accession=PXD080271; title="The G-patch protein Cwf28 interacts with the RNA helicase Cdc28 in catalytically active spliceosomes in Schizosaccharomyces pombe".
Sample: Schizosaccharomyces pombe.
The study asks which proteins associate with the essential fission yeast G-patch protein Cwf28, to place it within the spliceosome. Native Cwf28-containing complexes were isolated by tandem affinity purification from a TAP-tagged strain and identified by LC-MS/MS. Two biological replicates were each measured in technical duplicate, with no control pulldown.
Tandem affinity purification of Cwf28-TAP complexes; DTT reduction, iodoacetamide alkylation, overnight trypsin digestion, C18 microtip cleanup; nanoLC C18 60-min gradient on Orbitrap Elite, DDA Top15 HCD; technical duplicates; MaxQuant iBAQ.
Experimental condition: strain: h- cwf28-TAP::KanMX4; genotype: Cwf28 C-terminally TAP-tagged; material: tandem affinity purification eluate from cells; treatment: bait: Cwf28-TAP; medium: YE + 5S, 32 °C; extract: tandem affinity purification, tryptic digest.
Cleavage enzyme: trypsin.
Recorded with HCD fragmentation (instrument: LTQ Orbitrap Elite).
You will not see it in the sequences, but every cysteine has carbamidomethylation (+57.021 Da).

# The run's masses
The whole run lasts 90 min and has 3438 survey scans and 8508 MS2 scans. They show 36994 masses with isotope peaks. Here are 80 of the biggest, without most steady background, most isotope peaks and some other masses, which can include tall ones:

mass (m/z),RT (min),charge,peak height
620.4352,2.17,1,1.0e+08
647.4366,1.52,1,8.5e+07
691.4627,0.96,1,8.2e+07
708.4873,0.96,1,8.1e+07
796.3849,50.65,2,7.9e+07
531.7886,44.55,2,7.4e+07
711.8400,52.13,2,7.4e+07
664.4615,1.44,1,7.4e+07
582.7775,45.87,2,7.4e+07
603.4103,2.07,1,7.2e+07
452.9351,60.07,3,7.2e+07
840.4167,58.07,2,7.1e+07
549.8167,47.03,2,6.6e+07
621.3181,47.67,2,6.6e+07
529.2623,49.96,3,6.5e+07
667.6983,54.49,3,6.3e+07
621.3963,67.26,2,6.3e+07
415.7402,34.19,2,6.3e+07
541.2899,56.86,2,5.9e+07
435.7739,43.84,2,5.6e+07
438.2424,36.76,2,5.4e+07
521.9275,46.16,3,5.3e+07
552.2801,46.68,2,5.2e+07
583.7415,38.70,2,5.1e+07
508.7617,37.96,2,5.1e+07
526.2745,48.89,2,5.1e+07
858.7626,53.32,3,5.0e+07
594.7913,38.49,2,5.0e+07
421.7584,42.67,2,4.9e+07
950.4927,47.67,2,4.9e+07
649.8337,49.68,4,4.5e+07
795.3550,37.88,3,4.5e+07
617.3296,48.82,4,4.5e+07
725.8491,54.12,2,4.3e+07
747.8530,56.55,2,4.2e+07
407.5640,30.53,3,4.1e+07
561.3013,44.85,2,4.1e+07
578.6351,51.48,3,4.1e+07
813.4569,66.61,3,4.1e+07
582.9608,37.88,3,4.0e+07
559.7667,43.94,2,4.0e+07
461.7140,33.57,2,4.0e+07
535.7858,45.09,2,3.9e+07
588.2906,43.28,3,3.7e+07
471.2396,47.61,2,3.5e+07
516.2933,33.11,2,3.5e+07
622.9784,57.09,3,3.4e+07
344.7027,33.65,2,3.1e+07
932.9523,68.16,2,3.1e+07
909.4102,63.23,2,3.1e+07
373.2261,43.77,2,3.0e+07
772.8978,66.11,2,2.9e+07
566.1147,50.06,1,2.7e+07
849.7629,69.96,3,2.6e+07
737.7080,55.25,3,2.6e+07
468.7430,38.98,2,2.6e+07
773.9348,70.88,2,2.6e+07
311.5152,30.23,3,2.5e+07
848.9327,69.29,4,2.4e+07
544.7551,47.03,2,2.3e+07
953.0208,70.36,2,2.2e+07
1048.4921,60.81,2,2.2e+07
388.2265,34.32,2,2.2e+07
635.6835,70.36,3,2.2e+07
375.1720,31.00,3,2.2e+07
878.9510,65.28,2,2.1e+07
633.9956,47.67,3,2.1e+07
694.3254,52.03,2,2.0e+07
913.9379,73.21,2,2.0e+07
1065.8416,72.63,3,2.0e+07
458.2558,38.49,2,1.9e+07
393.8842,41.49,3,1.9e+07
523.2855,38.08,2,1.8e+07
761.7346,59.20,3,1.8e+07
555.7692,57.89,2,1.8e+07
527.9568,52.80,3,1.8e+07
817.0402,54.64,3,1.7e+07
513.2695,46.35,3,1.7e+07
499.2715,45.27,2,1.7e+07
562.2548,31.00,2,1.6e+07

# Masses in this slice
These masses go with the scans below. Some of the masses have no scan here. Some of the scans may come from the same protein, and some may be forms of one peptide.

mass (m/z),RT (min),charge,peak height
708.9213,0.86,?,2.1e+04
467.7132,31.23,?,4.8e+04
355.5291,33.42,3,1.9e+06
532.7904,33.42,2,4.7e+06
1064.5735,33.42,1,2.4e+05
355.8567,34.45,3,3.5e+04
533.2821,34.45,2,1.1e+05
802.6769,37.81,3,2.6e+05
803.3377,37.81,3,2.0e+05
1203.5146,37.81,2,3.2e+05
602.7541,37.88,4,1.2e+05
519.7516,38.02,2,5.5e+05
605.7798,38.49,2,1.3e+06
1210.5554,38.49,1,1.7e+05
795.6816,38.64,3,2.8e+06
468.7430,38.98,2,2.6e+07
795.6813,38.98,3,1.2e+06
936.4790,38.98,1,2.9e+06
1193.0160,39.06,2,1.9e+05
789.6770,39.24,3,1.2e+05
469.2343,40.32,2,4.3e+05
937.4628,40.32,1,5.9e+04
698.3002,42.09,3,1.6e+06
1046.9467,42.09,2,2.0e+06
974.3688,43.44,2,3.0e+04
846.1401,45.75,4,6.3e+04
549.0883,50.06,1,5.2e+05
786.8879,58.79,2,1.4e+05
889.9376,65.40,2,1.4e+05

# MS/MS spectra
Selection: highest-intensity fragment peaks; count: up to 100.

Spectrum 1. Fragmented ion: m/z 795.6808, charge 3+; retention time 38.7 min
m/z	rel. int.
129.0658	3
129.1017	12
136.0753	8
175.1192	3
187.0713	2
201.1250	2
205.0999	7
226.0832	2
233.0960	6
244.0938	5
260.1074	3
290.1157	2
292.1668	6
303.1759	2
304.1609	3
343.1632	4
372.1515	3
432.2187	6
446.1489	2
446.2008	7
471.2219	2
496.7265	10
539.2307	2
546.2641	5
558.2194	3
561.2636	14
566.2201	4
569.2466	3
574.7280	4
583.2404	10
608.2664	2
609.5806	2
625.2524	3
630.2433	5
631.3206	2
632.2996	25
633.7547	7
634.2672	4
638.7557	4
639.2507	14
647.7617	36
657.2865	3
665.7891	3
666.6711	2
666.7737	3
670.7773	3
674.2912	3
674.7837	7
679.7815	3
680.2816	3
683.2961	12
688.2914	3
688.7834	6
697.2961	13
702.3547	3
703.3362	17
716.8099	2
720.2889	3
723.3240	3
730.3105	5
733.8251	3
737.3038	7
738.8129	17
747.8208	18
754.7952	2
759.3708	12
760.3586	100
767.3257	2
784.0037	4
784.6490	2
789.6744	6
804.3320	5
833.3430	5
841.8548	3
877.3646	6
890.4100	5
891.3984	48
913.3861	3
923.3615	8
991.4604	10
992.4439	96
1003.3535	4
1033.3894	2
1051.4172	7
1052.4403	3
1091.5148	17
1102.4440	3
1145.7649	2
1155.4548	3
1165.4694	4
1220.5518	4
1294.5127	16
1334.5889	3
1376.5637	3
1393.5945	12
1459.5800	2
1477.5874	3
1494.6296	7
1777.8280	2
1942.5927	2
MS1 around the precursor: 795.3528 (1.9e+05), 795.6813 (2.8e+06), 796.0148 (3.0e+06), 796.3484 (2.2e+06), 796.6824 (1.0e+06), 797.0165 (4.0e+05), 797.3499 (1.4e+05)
Interpreted peaks: 175.12 [y1], 304.16 [y2], 432.22 [y3], 561.26 [y4], 632.30 [y5], 703.34 [y6], 760.36 [y7], 891.40 [y8], 446.20 [y8^2+], 992.44 [y9], 496.73 [y9^2+], 1091.51 [y10], 546.26 [y10^2+], 1220.55 [y11], 1334.59 [y12], 292.17 [b2], 608.27 [b5], 737.30 [b6], 923.36 [b8], 1051.42 [b9], 1165.47 [b10], 583.24 [b10^2+], 1294.51 [b11], 647.76 [b11^2+], 1393.59 [b12], 697.30 [b12^2+], 1494.63 [b13], 747.82 [b13^2+], 841.85 [b15^2+], 877.36 [b16^2+], 343.16 [y6-18^2+], 723.32 [y13-17^2+], 720.29 [b6-17], 574.73 [b10-17^2+], 638.76 [b11-18^2+], 639.25 [b11-17^2+], 1376.56 [b12-17], 688.29 [b12-18^2+], 688.78 [b12-17^2+], 1477.59 [b13-17], 738.81 [b13-18^2+], 804.33 [b14-18^2+], 833.34 [b15-17^2+], 789.67 [precursor-18^3+], 129.07 [GA internal], 187.07 [EG internal], 201.13 [VT internal], 205.10 [TM-28 internal], 226.08 [NE-18 internal], 233.10 [TM internal], 244.09 [NE internal], 260.11 [MGA internal], 290.12 [TMG internal], 372.15 [EQN internal], 446.15 [DSNE internal], 471.22 [QNEV internal], 136.08 [Y immonium]
Best match: YKDSNEGEQNEVTMGAAEQQ(deam)R
ID confidence: 50%
Not ruled out: YKDSNEGEQNEVTMGAAEQ(deam)QR - 45%
The doubt is over which residue is modified.
Source protein: Pre-mRNA-splicing factor ATP-dependent RNA helicase-like protein cdc28 (cdc28, Q10752)

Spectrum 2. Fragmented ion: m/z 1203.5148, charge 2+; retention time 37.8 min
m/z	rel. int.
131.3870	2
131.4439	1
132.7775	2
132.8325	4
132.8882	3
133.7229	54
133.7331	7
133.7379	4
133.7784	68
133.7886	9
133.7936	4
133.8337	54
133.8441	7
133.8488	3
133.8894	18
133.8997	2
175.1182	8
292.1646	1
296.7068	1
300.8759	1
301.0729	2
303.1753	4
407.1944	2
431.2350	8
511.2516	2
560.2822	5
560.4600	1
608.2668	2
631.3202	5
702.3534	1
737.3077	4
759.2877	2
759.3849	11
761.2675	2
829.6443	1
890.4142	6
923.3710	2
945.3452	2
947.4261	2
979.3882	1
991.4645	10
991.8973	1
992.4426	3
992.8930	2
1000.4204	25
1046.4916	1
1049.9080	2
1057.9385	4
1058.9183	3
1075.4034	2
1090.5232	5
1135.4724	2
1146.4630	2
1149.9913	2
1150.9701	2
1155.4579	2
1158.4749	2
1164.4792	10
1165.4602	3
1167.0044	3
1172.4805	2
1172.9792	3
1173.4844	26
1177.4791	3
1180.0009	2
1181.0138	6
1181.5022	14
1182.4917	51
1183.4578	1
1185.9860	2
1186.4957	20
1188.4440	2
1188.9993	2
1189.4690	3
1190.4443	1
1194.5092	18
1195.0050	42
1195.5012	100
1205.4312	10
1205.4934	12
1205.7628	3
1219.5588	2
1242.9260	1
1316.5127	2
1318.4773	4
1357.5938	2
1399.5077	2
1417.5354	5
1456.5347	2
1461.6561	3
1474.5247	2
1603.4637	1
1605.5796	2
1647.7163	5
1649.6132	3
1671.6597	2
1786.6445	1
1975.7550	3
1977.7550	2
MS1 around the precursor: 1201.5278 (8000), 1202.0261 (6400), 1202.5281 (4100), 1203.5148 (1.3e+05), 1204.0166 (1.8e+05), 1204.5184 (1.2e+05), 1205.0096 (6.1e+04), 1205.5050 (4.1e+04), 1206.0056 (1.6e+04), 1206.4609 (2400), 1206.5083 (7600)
Interpreted peaks: 175.12 [y1], 303.18 [y2], 431.24 [y3], 560.28 [y4], 631.32 [y5], 702.35 [y6], 759.38 [y7], 890.41 [y8], 991.46 [y9], 1090.52 [y10], 1219.56 [y11], 1461.66 [y13], 1647.72 [y15], 1000.42 [y18^2+], 1057.94 [y19^2+], 292.16 [b2], 407.19 [b3], 608.27 [b5], 759.29 [b6], 945.35 [b8], 1316.51 [b11], 991.90 [y18-17^2+], 979.39 [b18-18^2+], 1194.51 [precursor-18^2+], 1195.01 [precursor-17^2+], 1195.50 [precursor-17^2+ isotope]
Best match: YKDSNEGEQNEVTMGAAEQQR with a sodium ion in place of a proton (+21.982 Da) (unlocalised)
ID confidence: 90%
Not ruled out: none in contention
Source protein: Pre-mRNA-splicing factor ATP-dependent RNA helicase-like protein cdc28 (cdc28, Q10752)

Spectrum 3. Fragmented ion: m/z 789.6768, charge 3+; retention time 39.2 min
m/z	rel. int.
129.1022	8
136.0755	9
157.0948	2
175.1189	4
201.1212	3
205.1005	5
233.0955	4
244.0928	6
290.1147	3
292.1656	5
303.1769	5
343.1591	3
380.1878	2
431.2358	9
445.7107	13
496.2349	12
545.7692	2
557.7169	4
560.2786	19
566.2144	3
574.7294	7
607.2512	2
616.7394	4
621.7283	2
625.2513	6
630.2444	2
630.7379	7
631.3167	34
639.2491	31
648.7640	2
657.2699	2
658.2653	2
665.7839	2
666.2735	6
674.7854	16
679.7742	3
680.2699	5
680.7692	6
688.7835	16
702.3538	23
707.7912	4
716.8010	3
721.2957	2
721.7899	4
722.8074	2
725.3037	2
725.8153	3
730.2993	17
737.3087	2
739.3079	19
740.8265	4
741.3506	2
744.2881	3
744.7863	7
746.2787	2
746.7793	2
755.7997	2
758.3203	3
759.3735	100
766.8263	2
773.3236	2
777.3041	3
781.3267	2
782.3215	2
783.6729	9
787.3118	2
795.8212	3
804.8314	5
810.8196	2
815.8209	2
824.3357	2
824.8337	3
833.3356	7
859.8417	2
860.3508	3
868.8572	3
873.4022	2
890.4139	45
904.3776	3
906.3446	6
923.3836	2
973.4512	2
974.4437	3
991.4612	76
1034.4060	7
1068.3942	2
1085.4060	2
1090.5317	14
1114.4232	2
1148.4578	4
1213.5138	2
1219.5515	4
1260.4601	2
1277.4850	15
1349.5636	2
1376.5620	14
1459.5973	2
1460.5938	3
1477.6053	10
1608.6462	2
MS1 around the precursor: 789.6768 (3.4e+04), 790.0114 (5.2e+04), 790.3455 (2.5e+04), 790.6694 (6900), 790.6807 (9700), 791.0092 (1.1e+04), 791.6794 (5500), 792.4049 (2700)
Interpreted peaks: none
Best match: no peptide assigned

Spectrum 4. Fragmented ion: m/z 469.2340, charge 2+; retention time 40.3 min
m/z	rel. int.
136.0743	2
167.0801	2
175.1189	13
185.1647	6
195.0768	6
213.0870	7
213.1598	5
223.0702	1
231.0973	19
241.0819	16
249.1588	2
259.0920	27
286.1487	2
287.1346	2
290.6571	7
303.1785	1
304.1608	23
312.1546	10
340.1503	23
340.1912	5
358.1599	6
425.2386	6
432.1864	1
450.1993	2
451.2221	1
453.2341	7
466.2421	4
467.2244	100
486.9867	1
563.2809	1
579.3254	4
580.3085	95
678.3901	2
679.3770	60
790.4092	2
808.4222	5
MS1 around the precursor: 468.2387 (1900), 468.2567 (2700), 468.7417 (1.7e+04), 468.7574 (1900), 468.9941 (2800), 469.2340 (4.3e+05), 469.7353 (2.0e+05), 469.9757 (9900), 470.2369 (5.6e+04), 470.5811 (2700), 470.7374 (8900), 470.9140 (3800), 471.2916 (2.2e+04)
Interpreted peaks: 175.12 [y1], 304.16 [y2], 467.22 [y3], 580.31 [y4], 290.66 [y4^2+], 679.38 [y5], 340.19 [y5^2+], 808.42 [y6], 259.09 [b2], 358.16 [b3], 286.15 [y2-18], 287.13 [y2-17], 450.20 [y3-17], 563.28 [y4-17], 790.41 [y6-18], 241.08 [b2-18], 340.15 [b3-18], 453.23 [b4-18], 231.10 [a2], 185.16 [VL-28 internal], 213.16 [VL internal], 136.07 [Y immonium]
Best match: EEVLYQ(deam)R
ID confidence: 99%
Not ruled out: none in contention
Source protein: Pre-mRNA-splicing factor ATP-dependent RNA helicase-like protein cdc28 (cdc28, Q10752)

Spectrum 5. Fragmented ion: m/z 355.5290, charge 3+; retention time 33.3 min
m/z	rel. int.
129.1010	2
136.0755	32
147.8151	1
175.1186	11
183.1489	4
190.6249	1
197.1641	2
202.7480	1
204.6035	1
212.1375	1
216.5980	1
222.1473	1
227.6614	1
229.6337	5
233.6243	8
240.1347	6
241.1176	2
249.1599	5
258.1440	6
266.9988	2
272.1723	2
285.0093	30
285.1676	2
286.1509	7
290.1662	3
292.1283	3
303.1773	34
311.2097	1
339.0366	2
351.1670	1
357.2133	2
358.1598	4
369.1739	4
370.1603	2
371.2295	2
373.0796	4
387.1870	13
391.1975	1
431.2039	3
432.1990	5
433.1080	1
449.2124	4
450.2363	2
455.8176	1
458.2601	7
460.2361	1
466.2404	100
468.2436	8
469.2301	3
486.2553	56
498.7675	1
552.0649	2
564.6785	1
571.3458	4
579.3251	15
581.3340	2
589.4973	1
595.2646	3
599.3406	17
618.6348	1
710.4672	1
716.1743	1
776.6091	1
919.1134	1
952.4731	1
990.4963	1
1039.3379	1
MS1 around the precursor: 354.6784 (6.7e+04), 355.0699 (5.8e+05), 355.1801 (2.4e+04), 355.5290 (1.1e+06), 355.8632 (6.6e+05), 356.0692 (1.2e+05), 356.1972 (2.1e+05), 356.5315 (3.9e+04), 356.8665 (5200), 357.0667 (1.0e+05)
Interpreted peaks: 175.12 [y1], 303.18 [y2], 466.24 [y3], 233.62 [y3^2+], 579.33 [y4], 290.17 [y4^2+], 258.14 [b2], 387.19 [b3], 486.26 [b4], 599.34 [b5], 285.17 [y2-18], 286.15 [y2-17], 449.21 [y3-17], 240.13 [b2-18], 241.12 [b2-17], 369.17 [b3-18], 370.16 [b3-17], 468.24 [b4-18], 469.23 [b4-17], 581.33 [b5-18], 458.26 [a4], 571.35 [a5], 292.13 [YQ internal], 358.16 [EEV internal], 136.08 [Y immonium]
Best match: KEEVLYQR
ID confidence: 99%
Not ruled out: none in contention
Source protein: Pre-mRNA-splicing factor ATP-dependent RNA helicase-like protein cdc28 (cdc28, Q10752)

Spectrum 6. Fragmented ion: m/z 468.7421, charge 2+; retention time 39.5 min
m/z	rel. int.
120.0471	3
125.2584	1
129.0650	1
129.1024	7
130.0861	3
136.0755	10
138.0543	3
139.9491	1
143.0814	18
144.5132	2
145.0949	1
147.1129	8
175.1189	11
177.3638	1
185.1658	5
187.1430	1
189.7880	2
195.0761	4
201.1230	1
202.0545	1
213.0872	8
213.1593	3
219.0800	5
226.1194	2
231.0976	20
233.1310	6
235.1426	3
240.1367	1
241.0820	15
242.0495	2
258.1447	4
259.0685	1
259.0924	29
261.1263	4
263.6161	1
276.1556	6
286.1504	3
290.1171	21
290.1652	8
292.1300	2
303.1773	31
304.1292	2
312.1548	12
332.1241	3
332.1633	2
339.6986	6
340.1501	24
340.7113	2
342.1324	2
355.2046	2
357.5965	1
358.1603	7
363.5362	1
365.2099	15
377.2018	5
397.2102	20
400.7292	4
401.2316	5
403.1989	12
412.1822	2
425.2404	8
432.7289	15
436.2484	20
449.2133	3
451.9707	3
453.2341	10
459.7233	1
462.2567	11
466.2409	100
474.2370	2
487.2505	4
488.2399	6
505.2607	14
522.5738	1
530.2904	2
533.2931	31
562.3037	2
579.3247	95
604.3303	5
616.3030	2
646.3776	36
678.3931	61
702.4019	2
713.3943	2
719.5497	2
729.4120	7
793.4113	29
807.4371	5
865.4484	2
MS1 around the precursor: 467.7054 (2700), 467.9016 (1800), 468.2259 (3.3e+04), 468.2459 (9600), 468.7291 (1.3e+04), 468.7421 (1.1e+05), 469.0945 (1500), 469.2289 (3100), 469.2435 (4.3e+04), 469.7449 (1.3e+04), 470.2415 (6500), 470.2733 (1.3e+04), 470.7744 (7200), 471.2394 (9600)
Against scan 4, the neutral mass is about 0.98 Da lighter. Shared peaks include scan 4's b2, b3 and y1. Shifted by that mass, divided by the ion's charge: that scan's y2 to 303.18, y3 to 466.24, y4 to 579.32, y4^2+ to 290.17, y5 to 678.39.
Interpreted peaks: 175.12 [y1], 303.18 [y2], 466.24 [y3], 579.32 [y4], 290.17 [y4^2+], 678.39 [y5], 339.70 [y5^2+], 807.44 [y6], 259.09 [b2], 358.16 [b3], 286.15 [y2-17], 449.21 [y3-17], 562.30 [y4-17], 241.08 [b2-18], 340.15 [b3-18], 453.23 [b4-18], 616.30 [b5-18], 231.10 [a2], 185.17 [VL-28 internal], 213.16 [VL internal], 292.13 [YQ internal], 136.08 [Y immonium]
Best match: EEVLYQR
ID confidence: 99%
Not ruled out: none in contention
Source protein: Pre-mRNA-splicing factor ATP-dependent RNA helicase-like protein cdc28 (cdc28, Q10752)

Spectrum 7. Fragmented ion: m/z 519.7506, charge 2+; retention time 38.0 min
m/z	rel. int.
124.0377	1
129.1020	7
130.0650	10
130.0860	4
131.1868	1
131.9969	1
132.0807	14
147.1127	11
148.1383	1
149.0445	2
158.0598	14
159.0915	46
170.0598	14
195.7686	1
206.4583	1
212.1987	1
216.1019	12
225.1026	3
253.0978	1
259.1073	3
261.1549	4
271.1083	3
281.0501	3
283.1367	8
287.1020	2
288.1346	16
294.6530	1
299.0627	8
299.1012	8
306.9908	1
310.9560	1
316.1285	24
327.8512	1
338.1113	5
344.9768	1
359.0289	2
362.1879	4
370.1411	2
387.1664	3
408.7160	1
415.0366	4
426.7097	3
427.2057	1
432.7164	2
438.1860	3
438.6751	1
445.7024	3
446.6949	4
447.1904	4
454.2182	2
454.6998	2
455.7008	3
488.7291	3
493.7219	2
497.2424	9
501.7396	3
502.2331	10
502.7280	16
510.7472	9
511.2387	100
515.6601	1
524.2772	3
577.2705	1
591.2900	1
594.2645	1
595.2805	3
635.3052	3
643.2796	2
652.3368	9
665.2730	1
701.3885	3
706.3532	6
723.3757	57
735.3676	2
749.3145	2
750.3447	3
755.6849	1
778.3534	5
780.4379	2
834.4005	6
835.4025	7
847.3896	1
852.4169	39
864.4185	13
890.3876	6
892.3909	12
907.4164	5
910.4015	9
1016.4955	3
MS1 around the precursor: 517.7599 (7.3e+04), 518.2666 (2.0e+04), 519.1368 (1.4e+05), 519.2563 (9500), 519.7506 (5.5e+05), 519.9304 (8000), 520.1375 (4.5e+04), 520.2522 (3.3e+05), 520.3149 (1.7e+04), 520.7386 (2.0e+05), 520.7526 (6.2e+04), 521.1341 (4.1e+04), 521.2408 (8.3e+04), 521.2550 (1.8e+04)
Interpreted peaks: none
Best match: no confident match

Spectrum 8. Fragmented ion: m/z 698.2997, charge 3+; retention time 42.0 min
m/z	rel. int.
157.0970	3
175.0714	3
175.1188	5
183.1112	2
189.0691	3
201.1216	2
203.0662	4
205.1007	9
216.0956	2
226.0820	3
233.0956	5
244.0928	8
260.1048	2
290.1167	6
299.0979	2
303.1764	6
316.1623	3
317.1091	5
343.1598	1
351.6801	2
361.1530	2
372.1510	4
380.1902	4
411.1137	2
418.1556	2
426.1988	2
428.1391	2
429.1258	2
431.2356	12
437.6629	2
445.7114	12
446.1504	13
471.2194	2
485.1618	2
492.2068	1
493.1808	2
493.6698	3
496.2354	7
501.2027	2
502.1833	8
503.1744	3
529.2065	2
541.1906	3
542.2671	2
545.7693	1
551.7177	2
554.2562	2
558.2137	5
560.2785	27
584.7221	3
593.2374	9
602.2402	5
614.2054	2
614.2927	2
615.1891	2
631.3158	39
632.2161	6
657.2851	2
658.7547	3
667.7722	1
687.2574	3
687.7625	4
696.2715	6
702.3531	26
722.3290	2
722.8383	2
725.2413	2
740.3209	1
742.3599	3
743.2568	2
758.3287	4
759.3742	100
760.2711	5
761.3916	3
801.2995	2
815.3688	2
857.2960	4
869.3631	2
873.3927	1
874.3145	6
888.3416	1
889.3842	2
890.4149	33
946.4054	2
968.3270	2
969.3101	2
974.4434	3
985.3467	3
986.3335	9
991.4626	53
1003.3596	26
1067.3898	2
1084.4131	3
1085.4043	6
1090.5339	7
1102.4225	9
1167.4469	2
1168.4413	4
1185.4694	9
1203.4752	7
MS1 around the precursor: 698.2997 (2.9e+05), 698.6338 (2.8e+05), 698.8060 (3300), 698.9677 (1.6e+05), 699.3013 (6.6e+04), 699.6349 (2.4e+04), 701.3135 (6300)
Compared with scan 2, the neutral mass is about 313.14 Da lighter. The peaks in common include that scan's y3, y4, y5, y6, y7, y8, y9 and y10. Moved by the same mass: that scan's b6 to 446.15 (b4 here), b8 to 632.22 (b6 here), b11 to 1003.36 (b9 here).
Interpreted peaks: 175.12 [y1], 303.18 [y2], 431.24 [y3], 560.28 [y4], 631.32 [y5], 316.16 [y5^2+], 702.35 [y6], 351.68 [y6^2+], 759.37 [y7], 380.19 [y7^2+], 890.41 [y8], 445.71 [y8^2+], 991.46 [y9], 496.24 [y9^2+], 1090.53 [y10], 545.77 [y10^2+], 203.07 [b2], 317.11 [b3], 446.15 [b4], 503.17 [b5], 632.22 [b6], 760.27 [b7], 874.31 [b8], 1003.36 [b9], 1102.42 [b10], 1203.48 [b11], 542.27 [y4-18], 614.29 [y5-17], 873.39 [y8-17], 974.44 [y9-17], 722.33 [y13-18^2+], 815.37 [y15-18^2+], 299.10 [b3-18], 428.14 [b4-18], 429.13 [b4-17], 485.16 [b5-18], 614.21 [b6-18], 615.19 [b6-17], 857.30 [b8-17], 985.35 [b9-18], 986.33 [b9-17], 1084.41 [b10-18], 1085.40 [b10-17], 1185.47 [b11-18], 175.07 [a2], 418.16 [a4], 183.11 [VT-18 internal], 189.07 [MG internal], 201.12 [VT internal], 205.10 [TM-28 internal], 216.10 [NE-28 internal], 226.08 [NE-18 internal], 233.10 [TM internal], 244.09 [NE internal], 260.10 [MGA internal], 290.12 [TMG internal], 343.16 [NEV internal], 361.15 [TMGA internal], 372.15 [EQN internal], 471.22 [QNEV internal]
Best match: DSNEGEQNEVTMGAAEQQR
ID confidence: 99%
Not ruled out: none in contention
Source protein: Pre-mRNA-splicing factor ATP-dependent RNA helicase-like protein cdc28 (cdc28, Q10752)

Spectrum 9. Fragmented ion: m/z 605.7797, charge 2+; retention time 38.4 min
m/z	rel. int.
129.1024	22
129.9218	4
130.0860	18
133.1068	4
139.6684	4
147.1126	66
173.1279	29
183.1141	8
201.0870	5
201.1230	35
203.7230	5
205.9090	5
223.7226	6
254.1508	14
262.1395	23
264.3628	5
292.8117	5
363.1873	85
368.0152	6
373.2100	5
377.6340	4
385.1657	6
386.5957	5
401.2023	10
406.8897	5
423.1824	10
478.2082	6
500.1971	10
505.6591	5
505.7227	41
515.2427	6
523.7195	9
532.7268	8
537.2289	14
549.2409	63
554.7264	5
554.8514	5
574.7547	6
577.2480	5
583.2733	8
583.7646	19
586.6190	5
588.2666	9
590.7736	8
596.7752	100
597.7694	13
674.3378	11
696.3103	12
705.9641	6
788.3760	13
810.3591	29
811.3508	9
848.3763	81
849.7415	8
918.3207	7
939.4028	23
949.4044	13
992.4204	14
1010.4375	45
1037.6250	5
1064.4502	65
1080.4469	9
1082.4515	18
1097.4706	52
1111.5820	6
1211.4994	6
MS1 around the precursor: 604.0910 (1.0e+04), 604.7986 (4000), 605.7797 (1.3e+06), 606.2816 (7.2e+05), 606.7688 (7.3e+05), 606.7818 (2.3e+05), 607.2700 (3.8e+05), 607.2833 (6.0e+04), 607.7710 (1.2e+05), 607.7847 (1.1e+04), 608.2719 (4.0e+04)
Interpreted peaks: 147.11 [y1], 262.14 [y2], 363.19 [y3], 500.20 [y4], 696.31 [y6], 810.36 [y7], 939.40 [y8], 1010.44 [y9], 505.72 [y9^2+], 1097.47 [y10], 549.24 [y10^2+], 201.12 [b2], 401.20 [b4], 515.24 [b5], 848.38 [b8], 1064.45 [b10], 129.10 [y1-18], 130.09 [y1-17], 992.42 [y9-18], 1080.45 [y10-17], 183.11 [b2-18], 254.15 [b3-18], 173.13 [a2], 373.21 [a4], 596.78 [precursor-18^2+], 201.09 [AE internal]
Best match: LSAENPVDTDK plus a sodium ion in place of a proton (+21.982 Da), site not determined
ID confidence: 90%
Not ruled out: none in contention
Source protein: Pre-mRNA-splicing factor ATP-dependent RNA helicase-like protein cdc28 (cdc28, Q10752)

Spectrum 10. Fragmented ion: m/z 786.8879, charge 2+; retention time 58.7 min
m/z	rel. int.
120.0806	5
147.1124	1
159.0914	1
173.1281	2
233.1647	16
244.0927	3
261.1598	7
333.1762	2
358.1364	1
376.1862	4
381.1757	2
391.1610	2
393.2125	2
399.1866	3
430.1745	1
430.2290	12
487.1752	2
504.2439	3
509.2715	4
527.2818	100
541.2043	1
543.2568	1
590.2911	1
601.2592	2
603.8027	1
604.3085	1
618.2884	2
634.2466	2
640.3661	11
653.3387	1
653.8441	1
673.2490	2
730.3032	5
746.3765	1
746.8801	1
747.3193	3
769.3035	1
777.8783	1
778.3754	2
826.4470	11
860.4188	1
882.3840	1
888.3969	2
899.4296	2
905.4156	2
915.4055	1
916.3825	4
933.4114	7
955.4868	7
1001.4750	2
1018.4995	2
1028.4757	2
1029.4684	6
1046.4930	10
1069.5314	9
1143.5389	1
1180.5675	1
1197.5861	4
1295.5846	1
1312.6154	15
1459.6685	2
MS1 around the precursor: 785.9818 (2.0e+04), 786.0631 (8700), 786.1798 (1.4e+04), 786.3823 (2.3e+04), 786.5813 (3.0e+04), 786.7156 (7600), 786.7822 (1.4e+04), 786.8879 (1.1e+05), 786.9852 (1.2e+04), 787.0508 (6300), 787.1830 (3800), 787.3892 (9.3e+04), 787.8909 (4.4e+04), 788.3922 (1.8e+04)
Interpreted peaks: 147.11 [y1], 333.18 [y3], 430.23 [y4], 527.28 [y5], 640.37 [y6], 826.45 [y7], 955.49 [y8], 1069.53 [y9], 1197.59 [y10], 1312.62 [y11], 261.16 [b2], 376.19 [b3], 504.24 [b4], 618.29 [b5], 933.41 [b7], 1046.49 [b8], 1143.54 [b9], 509.27 [y5-18], 1180.57 [y10-17], 590.29 [y10-18^2+], 1295.58 [y11-17], 601.26 [b5-17], 730.30 [b6-17], 915.41 [b7-18], 916.38 [b7-17], 1028.48 [b8-18], 1029.47 [b8-17], 233.16 [a2], 905.42 [a7], 1018.50 [a8], 777.88 [precursor-18^2+], 778.38 [precursor-17^2+], 244.09 [DQ internal], 358.14 [DQN internal], 381.18 [PPGE internal], 391.16 [FDQ internal], 430.17 [NEW internal], 487.18 [DQNE internal], 543.26 [NEWL internal], 120.08 [F immonium], 159.09 [W immonium]
Best match: LFDQNEWLPPGEK
ID confidence: 99%
Not ruled out: none in contention
Source protein: Pre-mRNA-splicing factor ATP-dependent RNA helicase-like protein cdc28 (cdc28, Q10752)

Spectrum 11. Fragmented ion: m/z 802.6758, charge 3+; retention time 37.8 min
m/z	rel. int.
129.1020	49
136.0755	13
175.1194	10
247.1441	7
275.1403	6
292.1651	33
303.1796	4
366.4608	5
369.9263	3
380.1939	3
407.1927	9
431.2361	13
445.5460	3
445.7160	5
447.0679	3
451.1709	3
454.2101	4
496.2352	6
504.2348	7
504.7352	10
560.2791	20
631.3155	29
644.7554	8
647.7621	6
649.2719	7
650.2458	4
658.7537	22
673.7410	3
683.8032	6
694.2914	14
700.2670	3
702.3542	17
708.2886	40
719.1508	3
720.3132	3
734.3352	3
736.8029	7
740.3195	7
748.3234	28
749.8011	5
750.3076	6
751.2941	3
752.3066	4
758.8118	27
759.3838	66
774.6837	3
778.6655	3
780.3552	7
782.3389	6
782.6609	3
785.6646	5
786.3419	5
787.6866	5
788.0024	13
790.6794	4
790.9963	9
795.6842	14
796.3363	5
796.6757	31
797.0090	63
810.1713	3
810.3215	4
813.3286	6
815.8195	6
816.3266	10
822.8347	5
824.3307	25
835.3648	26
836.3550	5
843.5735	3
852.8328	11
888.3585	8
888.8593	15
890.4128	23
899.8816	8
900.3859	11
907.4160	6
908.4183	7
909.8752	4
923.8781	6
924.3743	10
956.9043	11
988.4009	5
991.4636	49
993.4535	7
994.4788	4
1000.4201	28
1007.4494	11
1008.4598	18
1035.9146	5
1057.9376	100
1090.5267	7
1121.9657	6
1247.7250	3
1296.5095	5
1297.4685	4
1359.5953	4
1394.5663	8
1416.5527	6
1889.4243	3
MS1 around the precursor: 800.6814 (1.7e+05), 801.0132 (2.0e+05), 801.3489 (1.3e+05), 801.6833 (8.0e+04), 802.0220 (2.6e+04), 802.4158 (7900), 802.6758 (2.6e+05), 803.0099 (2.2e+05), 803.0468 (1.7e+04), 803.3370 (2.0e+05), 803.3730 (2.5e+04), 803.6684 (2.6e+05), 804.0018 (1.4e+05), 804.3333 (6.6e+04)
The same neutral mass as scan 2, in a different charge state and at about the same time. A modification may sit on another residue here, which would move the fragments between the two sites. Recurring here: that scan's y5, y6, y7, y8, y9, y10, y18^2+ and y19^2+.
Interpreted peaks: 175.12 [y1], 303.18 [y2], 431.24 [y3], 560.28 [y4], 631.32 [y5], 702.35 [y6], 759.38 [y7], 380.19 [y7^2+], 890.41 [y8], 445.72 [y8^2+], 991.46 [y9], 496.24 [y9^2+], 1090.53 [y10], 835.36 [y15^2+], 899.88 [y16^2+], 956.90 [y17^2+], 1000.42 [y18^2+], 1057.94 [y19^2+], 748.32 [y20^3+], 292.17 [b2], 407.19 [b3], 658.75 [b11^2+], 708.29 [b12^2+], 758.81 [b13^2+], 824.33 [b14^2+], 852.83 [b15^2+], 888.36 [b16^2+], 923.88 [b17^2+], 988.40 [b18^2+], 275.14 [b2-17], 650.25 [b11-17^2+], 749.80 [b13-18^2+], 750.31 [b13-17^2+], 815.82 [b14-17^2+], 796.68 [precursor-18^3+], 797.01 [precursor-17^3+], 136.08 [Y immonium], 816.33 [b14-17^2+ isotope], 888.86 [b16^2+ isotope], 900.39 [y16^2+ isotope], 924.37 [b17^2+ isotope]
Best match: YKDSNEGEQNEVTMGAAEQQR plus a sodium ion in place of a proton (+21.982 Da), site not determined
ID confidence: 90%
Not ruled out: none in contention
Source protein: Pre-mRNA-splicing factor ATP-dependent RNA helicase-like protein cdc28 (cdc28, Q10752)

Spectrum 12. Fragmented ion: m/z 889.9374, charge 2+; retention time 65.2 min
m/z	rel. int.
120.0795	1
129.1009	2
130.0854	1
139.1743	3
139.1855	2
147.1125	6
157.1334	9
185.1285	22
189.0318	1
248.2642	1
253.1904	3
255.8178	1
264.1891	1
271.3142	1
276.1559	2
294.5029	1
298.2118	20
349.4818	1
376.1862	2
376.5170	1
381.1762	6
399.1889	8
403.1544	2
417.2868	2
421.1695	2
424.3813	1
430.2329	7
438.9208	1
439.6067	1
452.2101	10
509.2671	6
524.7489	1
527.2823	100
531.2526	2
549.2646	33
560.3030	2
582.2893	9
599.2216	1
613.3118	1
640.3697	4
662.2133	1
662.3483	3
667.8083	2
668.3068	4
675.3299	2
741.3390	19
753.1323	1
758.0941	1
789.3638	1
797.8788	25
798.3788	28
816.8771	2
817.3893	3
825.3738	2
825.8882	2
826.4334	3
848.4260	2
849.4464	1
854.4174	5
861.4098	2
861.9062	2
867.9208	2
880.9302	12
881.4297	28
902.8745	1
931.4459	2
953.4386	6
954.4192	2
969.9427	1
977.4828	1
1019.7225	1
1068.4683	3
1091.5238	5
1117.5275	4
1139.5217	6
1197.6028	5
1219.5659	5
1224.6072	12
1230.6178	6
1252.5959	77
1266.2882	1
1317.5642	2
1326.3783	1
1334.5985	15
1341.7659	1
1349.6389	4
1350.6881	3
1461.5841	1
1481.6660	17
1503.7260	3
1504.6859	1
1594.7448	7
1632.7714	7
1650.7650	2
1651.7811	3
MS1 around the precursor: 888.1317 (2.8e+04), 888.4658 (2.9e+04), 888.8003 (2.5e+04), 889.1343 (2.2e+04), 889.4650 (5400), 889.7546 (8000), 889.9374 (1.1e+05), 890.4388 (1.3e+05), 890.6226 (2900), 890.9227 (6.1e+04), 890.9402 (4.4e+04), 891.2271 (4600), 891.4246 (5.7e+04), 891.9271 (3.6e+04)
Compared with scan 10, this peptide measures about 206.10 Da heavier. Recurring here: scan 10's y1, y4, y5, y6 and y7. Moved by the same mass: that scan's b7 to 1139.52 (b9 here), b8 to 1252.60 (b10 here), b9 to 1349.64 (b11 here).
Interpreted peaks: 147.11 [y1], 276.16 [y2], 430.23 [y4], 527.28 [y5], 640.37 [y6], 826.43 [y7], 977.48 [y8], 1091.52 [y9], 1219.57 [y10], 1334.60 [y11], 667.81 [y11^2+], 1481.67 [y12], 741.34 [y12^2+], 1594.74 [y13], 797.88 [y13^2+], 854.42 [y14^2+], 185.13 [b2], 298.21 [b3], 560.30 [b5], 953.44 [b8], 1139.52 [b9], 1252.60 [b10], 1349.64 [b11], 1503.73 [b13], 1632.77 [b14], 129.10 [y1-18], 130.09 [y1-17], 509.27 [y5-18], 1317.56 [y11-17], 789.36 [y13-17^2+], 157.13 [a2], 1224.61 [a10], 880.93 [precursor-18^2+], 881.43 [precursor-17^2+], 376.19 [LFD internal], 381.18 [PPGE internal], 120.08 [F immonium], 798.38 [y13^2+ isotope]
Best match: ALLFDQNEWLPPGEK, carrying a sodium ion in place of a proton (+21.982 Da) at an undetermined site
ID confidence: 90%
Not ruled out: none in contention
Source protein: Pre-mRNA-splicing factor ATP-dependent RNA helicase-like protein cdc28 (cdc28, Q10752)

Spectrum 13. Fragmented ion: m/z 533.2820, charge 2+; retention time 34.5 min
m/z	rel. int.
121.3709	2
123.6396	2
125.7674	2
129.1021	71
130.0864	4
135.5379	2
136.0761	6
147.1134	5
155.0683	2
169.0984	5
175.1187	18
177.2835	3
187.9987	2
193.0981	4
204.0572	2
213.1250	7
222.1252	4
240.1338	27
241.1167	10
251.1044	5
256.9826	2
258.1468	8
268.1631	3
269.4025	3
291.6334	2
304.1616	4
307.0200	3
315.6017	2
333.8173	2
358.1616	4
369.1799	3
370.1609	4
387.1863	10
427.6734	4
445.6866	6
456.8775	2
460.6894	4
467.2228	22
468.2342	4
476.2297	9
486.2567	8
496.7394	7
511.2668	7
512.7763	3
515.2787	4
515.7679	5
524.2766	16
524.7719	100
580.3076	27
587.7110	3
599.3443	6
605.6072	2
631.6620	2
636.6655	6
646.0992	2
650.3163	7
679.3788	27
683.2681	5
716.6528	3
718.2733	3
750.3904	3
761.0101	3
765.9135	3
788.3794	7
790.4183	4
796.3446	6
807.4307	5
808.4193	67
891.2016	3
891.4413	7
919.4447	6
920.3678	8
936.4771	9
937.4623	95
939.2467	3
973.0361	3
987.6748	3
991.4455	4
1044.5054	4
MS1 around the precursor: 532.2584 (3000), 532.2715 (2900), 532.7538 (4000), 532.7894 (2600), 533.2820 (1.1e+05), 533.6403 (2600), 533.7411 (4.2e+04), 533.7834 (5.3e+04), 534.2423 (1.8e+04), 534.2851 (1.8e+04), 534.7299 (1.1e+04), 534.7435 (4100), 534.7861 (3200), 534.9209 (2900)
Relative to scan 5, this peptide measures about 0.98 Da heavier. The peaks in common include that scan's b2, b3, b4, b5 and y1. Moved by the same mass: that scan's y2 to 304.16, y3 to 467.22, y4 to 580.31.
Interpreted peaks: 175.12 [y1], 304.16 [y2], 467.22 [y3], 580.31 [y4], 679.38 [y5], 808.42 [y6], 937.46 [y7], 258.15 [b2], 387.19 [b3], 486.26 [b4], 599.34 [b5], 891.44 [b7], 790.42 [y6-18], 919.44 [y7-18], 240.13 [b2-18], 241.12 [b2-17], 369.18 [b3-18], 370.16 [b3-17], 524.28 [precursor-18^2+], 524.77 [precursor-17^2+], 358.16 [EEV internal], 136.08 [Y immonium]
Best match: KEEVLYQ(deam)R
ID confidence: 99%
Not ruled out: none in contention
Source protein: Pre-mRNA-splicing factor ATP-dependent RNA helicase-like protein cdc28 (cdc28, Q10752)

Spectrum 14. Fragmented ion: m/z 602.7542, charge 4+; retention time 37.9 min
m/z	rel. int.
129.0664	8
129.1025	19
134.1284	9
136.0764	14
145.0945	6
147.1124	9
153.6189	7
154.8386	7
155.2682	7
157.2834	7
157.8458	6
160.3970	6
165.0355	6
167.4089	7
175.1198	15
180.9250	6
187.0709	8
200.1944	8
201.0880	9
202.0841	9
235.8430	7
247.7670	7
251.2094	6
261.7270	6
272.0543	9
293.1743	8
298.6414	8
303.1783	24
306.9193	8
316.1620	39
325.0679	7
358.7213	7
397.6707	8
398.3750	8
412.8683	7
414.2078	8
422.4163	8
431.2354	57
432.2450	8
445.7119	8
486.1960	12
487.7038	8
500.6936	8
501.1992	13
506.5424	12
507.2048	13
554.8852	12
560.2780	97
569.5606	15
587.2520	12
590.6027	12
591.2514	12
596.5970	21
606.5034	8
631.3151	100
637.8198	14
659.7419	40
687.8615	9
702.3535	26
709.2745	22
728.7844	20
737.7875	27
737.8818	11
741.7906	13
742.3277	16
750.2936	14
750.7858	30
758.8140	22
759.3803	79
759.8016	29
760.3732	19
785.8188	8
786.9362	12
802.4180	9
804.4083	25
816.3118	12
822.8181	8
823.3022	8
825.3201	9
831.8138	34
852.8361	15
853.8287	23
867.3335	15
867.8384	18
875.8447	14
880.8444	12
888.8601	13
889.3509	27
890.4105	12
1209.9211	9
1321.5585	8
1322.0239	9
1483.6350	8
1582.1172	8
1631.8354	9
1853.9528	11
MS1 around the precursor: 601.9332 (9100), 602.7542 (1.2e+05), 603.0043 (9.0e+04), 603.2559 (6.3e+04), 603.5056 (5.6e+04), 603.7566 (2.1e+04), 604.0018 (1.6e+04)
Relative to scan 2, this peptide measures about 1.97 Da heavier. The peaks in common include that scan's y1, y2, y3, y4, y5, y6, y7 and y8.
Interpreted peaks: 175.12 [y1], 303.18 [y2], 431.24 [y3], 560.28 [y4], 631.32 [y5], 316.16 [y5^2+], 702.35 [y6], 759.38 [y7], 890.41 [y8], 445.71 [y8^2+], 397.67 [b7^2+], 659.74 [b11^2+], 709.27 [b12^2+], 759.80 [b13^2+], 825.32 [b14^2+], 853.83 [b15^2+], 889.35 [b16^2+], 414.21 [y3-17], 750.79 [b13-18^2+], 816.31 [b14-18^2+], 880.84 [b16-17^2+], 129.07 [GA internal], 187.07 [EG internal], 201.09 [AE internal], 202.08 [SN internal], 136.08 [Y immonium]
Best match: YKDSNEGEQNEVTMGAAEQQR, carrying an aluminium ion in place of three protons (+23.958 Da) at an undetermined site
ID confidence: 90%
Not ruled out: none in contention
Source protein: Pre-mRNA-splicing factor ATP-dependent RNA helicase-like protein cdc28 (cdc28, Q10752)

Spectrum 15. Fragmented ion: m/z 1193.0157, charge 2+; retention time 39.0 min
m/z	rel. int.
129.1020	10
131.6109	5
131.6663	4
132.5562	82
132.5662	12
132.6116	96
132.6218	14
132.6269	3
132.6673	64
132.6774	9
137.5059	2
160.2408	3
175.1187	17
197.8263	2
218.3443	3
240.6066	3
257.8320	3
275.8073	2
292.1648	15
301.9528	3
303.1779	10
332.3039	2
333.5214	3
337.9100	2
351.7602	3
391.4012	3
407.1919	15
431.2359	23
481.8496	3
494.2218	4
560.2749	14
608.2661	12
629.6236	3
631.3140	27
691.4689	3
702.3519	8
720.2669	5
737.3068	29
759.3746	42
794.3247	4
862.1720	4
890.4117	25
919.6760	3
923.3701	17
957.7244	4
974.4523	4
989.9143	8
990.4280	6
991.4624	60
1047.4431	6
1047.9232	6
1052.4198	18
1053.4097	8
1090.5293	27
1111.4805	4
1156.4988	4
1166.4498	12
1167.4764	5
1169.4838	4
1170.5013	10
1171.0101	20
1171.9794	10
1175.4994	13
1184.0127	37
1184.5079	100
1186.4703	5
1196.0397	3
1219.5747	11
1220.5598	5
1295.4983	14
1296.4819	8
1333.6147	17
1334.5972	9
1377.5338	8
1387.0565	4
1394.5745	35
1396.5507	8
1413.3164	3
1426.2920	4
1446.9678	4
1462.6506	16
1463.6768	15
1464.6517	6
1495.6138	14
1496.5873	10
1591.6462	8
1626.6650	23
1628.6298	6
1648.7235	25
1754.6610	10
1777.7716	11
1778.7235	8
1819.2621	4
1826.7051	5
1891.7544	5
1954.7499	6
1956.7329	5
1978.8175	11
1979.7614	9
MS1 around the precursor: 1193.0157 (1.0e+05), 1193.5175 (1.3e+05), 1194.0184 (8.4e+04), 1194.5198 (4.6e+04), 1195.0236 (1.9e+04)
Relative to scan 11, this peptide measures about 20.99 Da lighter. Recurring here: that scan's y3, y4, y5, y6, y7, y8, y9 and y10. Moved by the same mass, divided by the ion's charge: scan 11's y18^2+ to 989.91, y19^2+ to 1047.44.
Interpreted peaks: 175.12 [y1], 303.18 [y2], 431.24 [y3], 560.27 [y4], 631.31 [y5], 702.35 [y6], 759.37 [y7], 890.41 [y8], 991.46 [y9], 1090.53 [y10], 1219.57 [y11], 1333.61 [y12], 1462.65 [y13], 1648.72 [y15], 1777.77 [y16], 1978.82 [y18], 989.91 [y18^2+], 1047.44 [y19^2+], 1111.48 [y20^2+], 292.16 [b2], 407.19 [b3], 494.22 [b4], 608.27 [b5], 737.31 [b6], 794.32 [b7], 923.37 [b8], 1052.42 [b9], 1166.45 [b10], 1295.50 [b11], 1394.57 [b12], 1495.61 [b13], 1626.67 [b14], 1377.53 [b12-17], 1184.01 [precursor-18^2+], 1184.51 [precursor-17^2+]
Best match: YKDSNEGEQ(deam)NEVTMGAAEQQR
ID confidence: 95%
Not ruled out: none in contention
Source protein: Pre-mRNA-splicing factor ATP-dependent RNA helicase-like protein cdc28 (cdc28, Q10752)

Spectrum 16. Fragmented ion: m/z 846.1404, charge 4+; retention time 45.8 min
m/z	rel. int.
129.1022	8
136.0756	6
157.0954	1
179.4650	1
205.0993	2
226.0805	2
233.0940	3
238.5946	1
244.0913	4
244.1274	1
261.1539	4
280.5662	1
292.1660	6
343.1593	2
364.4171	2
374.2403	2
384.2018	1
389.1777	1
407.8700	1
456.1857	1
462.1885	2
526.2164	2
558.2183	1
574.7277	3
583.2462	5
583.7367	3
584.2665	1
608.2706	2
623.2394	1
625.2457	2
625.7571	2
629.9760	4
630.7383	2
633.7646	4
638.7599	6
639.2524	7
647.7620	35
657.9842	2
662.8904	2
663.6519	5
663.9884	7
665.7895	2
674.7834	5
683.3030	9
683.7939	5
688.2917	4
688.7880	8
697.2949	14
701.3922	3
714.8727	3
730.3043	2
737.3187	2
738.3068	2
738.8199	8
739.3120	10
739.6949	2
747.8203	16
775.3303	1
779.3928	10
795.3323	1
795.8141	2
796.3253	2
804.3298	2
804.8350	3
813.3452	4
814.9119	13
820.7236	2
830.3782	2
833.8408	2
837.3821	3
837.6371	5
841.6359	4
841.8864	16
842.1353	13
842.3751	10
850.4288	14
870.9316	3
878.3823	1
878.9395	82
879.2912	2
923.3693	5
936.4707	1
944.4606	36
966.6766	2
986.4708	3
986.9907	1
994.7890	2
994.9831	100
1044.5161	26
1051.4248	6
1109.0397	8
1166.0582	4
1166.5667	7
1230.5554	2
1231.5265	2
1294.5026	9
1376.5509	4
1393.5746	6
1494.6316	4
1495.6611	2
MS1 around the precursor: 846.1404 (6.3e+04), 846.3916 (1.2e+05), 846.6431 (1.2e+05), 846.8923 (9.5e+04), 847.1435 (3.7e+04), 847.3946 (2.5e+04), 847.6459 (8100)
Relative to scan 15, this peptide measures about 996.52 Da heavier. The peaks in common include scan 15's b2, b5, b6 and b8.
Interpreted peaks: 261.15 [y2], 374.24 [y3], 701.39 [y6], 714.87 [y11^2+], 779.39 [y12^2+], 814.91 [y13^2+], 850.43 [y14^2+], 878.94 [y15^2+], 944.46 [y16^2+], 629.98 [y16^3+], 994.98 [y17^2+], 663.65 [y17^3+], 1044.52 [y18^2+], 1109.04 [y19^2+], 739.69 [y19^3+], 1166.06 [y20^2+], 292.17 [b2], 608.27 [b5], 737.32 [b6], 923.37 [b8], 462.19 [b8^2+], 1051.42 [b9], 526.22 [b9^2+], 583.25 [b10^2+], 1294.50 [b11], 647.76 [b11^2+], 1393.57 [b12], 697.29 [b12^2+], 1494.63 [b13], 747.82 [b13^2+], 813.35 [b14^2+], 129.10 [y1-18], 244.13 [y2-17], 986.47 [y17-17^2+], 389.18 [b3-18], 574.73 [b10-17^2+], 638.76 [b11-18^2+], 639.25 [b11-17^2+], 1376.55 [b12-17], 688.29 [b12-18^2+], 688.79 [b12-17^2+], 738.82 [b13-18^2+], 739.31 [b13-17^2+], 804.33 [b14-18^2+], 804.84 [b14-17^2+], 1495.66 [b26-18^2+], 841.64 [precursor-18^4+], 841.89 [precursor-17^4+], 205.10 [TM-28 internal], 226.08 [NE-18 internal], 233.09 [TM internal], 244.09 [NE internal], 343.16 [NEV internal], 136.08 [Y immonium], 663.99 [y17^3+ isotope], 842.14 [precursor-17^4+ isotope], 1166.57 [y20^2+ isotope]
Best match: YKDSNEGEQNEVTMGAAEQQRWEAQQINK
ID confidence: 99%
Not ruled out: none in contention
Source protein: Pre-mRNA-splicing factor ATP-dependent RNA helicase-like protein cdc28 (cdc28, Q10752)

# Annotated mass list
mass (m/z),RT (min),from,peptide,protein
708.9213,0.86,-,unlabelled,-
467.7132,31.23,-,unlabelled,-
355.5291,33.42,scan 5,KEEVLYQR,cdc28
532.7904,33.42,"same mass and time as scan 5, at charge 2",KEEVLYQR,cdc28
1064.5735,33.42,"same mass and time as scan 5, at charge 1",KEEVLYQR,cdc28
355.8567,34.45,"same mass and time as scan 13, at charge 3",KEEVLYQ(deam)R,cdc28
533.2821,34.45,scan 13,KEEVLYQ(deam)R,cdc28
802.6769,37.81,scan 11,YKDSNEGEQNEVTMGAAEQQR + a sodium ion in place of a proton (+21.982 Da) (site open),cdc28
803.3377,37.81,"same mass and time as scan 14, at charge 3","YKDSNEGEQNEVTMGAAEQQR plus an aluminium ion in place of three protons (+23.958 Da), site not determined",cdc28
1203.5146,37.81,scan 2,"YKDSNEGEQNEVTMGAAEQQR plus a sodium ion in place of a proton (+21.982 Da), site not determined",cdc28
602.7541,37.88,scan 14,"YKDSNEGEQNEVTMGAAEQQR, carrying an aluminium ion in place of three protons (+23.958 Da) at an undetermined site",cdc28
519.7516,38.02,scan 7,unlabelled,-
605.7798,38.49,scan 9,LSAENPVDTDK + a sodium ion in place of a proton (+21.982 Da) (site open),cdc28
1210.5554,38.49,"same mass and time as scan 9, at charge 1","LSAENPVDTDK plus a sodium ion in place of a proton (+21.982 Da), site not determined",cdc28
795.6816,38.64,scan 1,YKDSNEGEQNEVTMGAAEQQ(deam)R (site uncertain),cdc28
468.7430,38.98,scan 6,EEVLYQR,cdc28
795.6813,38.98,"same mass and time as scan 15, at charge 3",YKDSNEGEQ(deam)NEVTMGAAEQQR,cdc28
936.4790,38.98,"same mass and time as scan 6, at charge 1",EEVLYQR,cdc28
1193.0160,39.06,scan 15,YKDSNEGEQ(deam)NEVTMGAAEQQR,cdc28
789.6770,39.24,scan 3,unlabelled,-
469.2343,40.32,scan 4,EEVLYQ(deam)R,cdc28
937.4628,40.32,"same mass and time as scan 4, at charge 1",EEVLYQ(deam)R,cdc28
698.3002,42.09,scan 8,DSNEGEQNEVTMGAAEQQR,cdc28
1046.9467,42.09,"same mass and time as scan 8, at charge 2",DSNEGEQNEVTMGAAEQQR,cdc28
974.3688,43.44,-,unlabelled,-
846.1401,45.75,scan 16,YKDSNEGEQNEVTMGAAEQQRWEAQQINK,cdc28
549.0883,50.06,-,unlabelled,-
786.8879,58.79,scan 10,LFDQNEWLPPGEK,cdc28
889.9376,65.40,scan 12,"ALLFDQNEWLPPGEK and a sodium ion in place of a proton (+21.982 Da), position not fixed by the fragments",cdc28

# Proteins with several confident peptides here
- Scans 1, 2, 4, 5, 6, 8, 9, 10, 11, 12, 13, 14, 15 and 16: 8 peptides of Pre-mRNA-splicing factor ATP-dependent RNA helicase-like protein cdc28 (cdc28, Q10752). These scans cover residues 320-371 and 391-401 of its 1055 residues.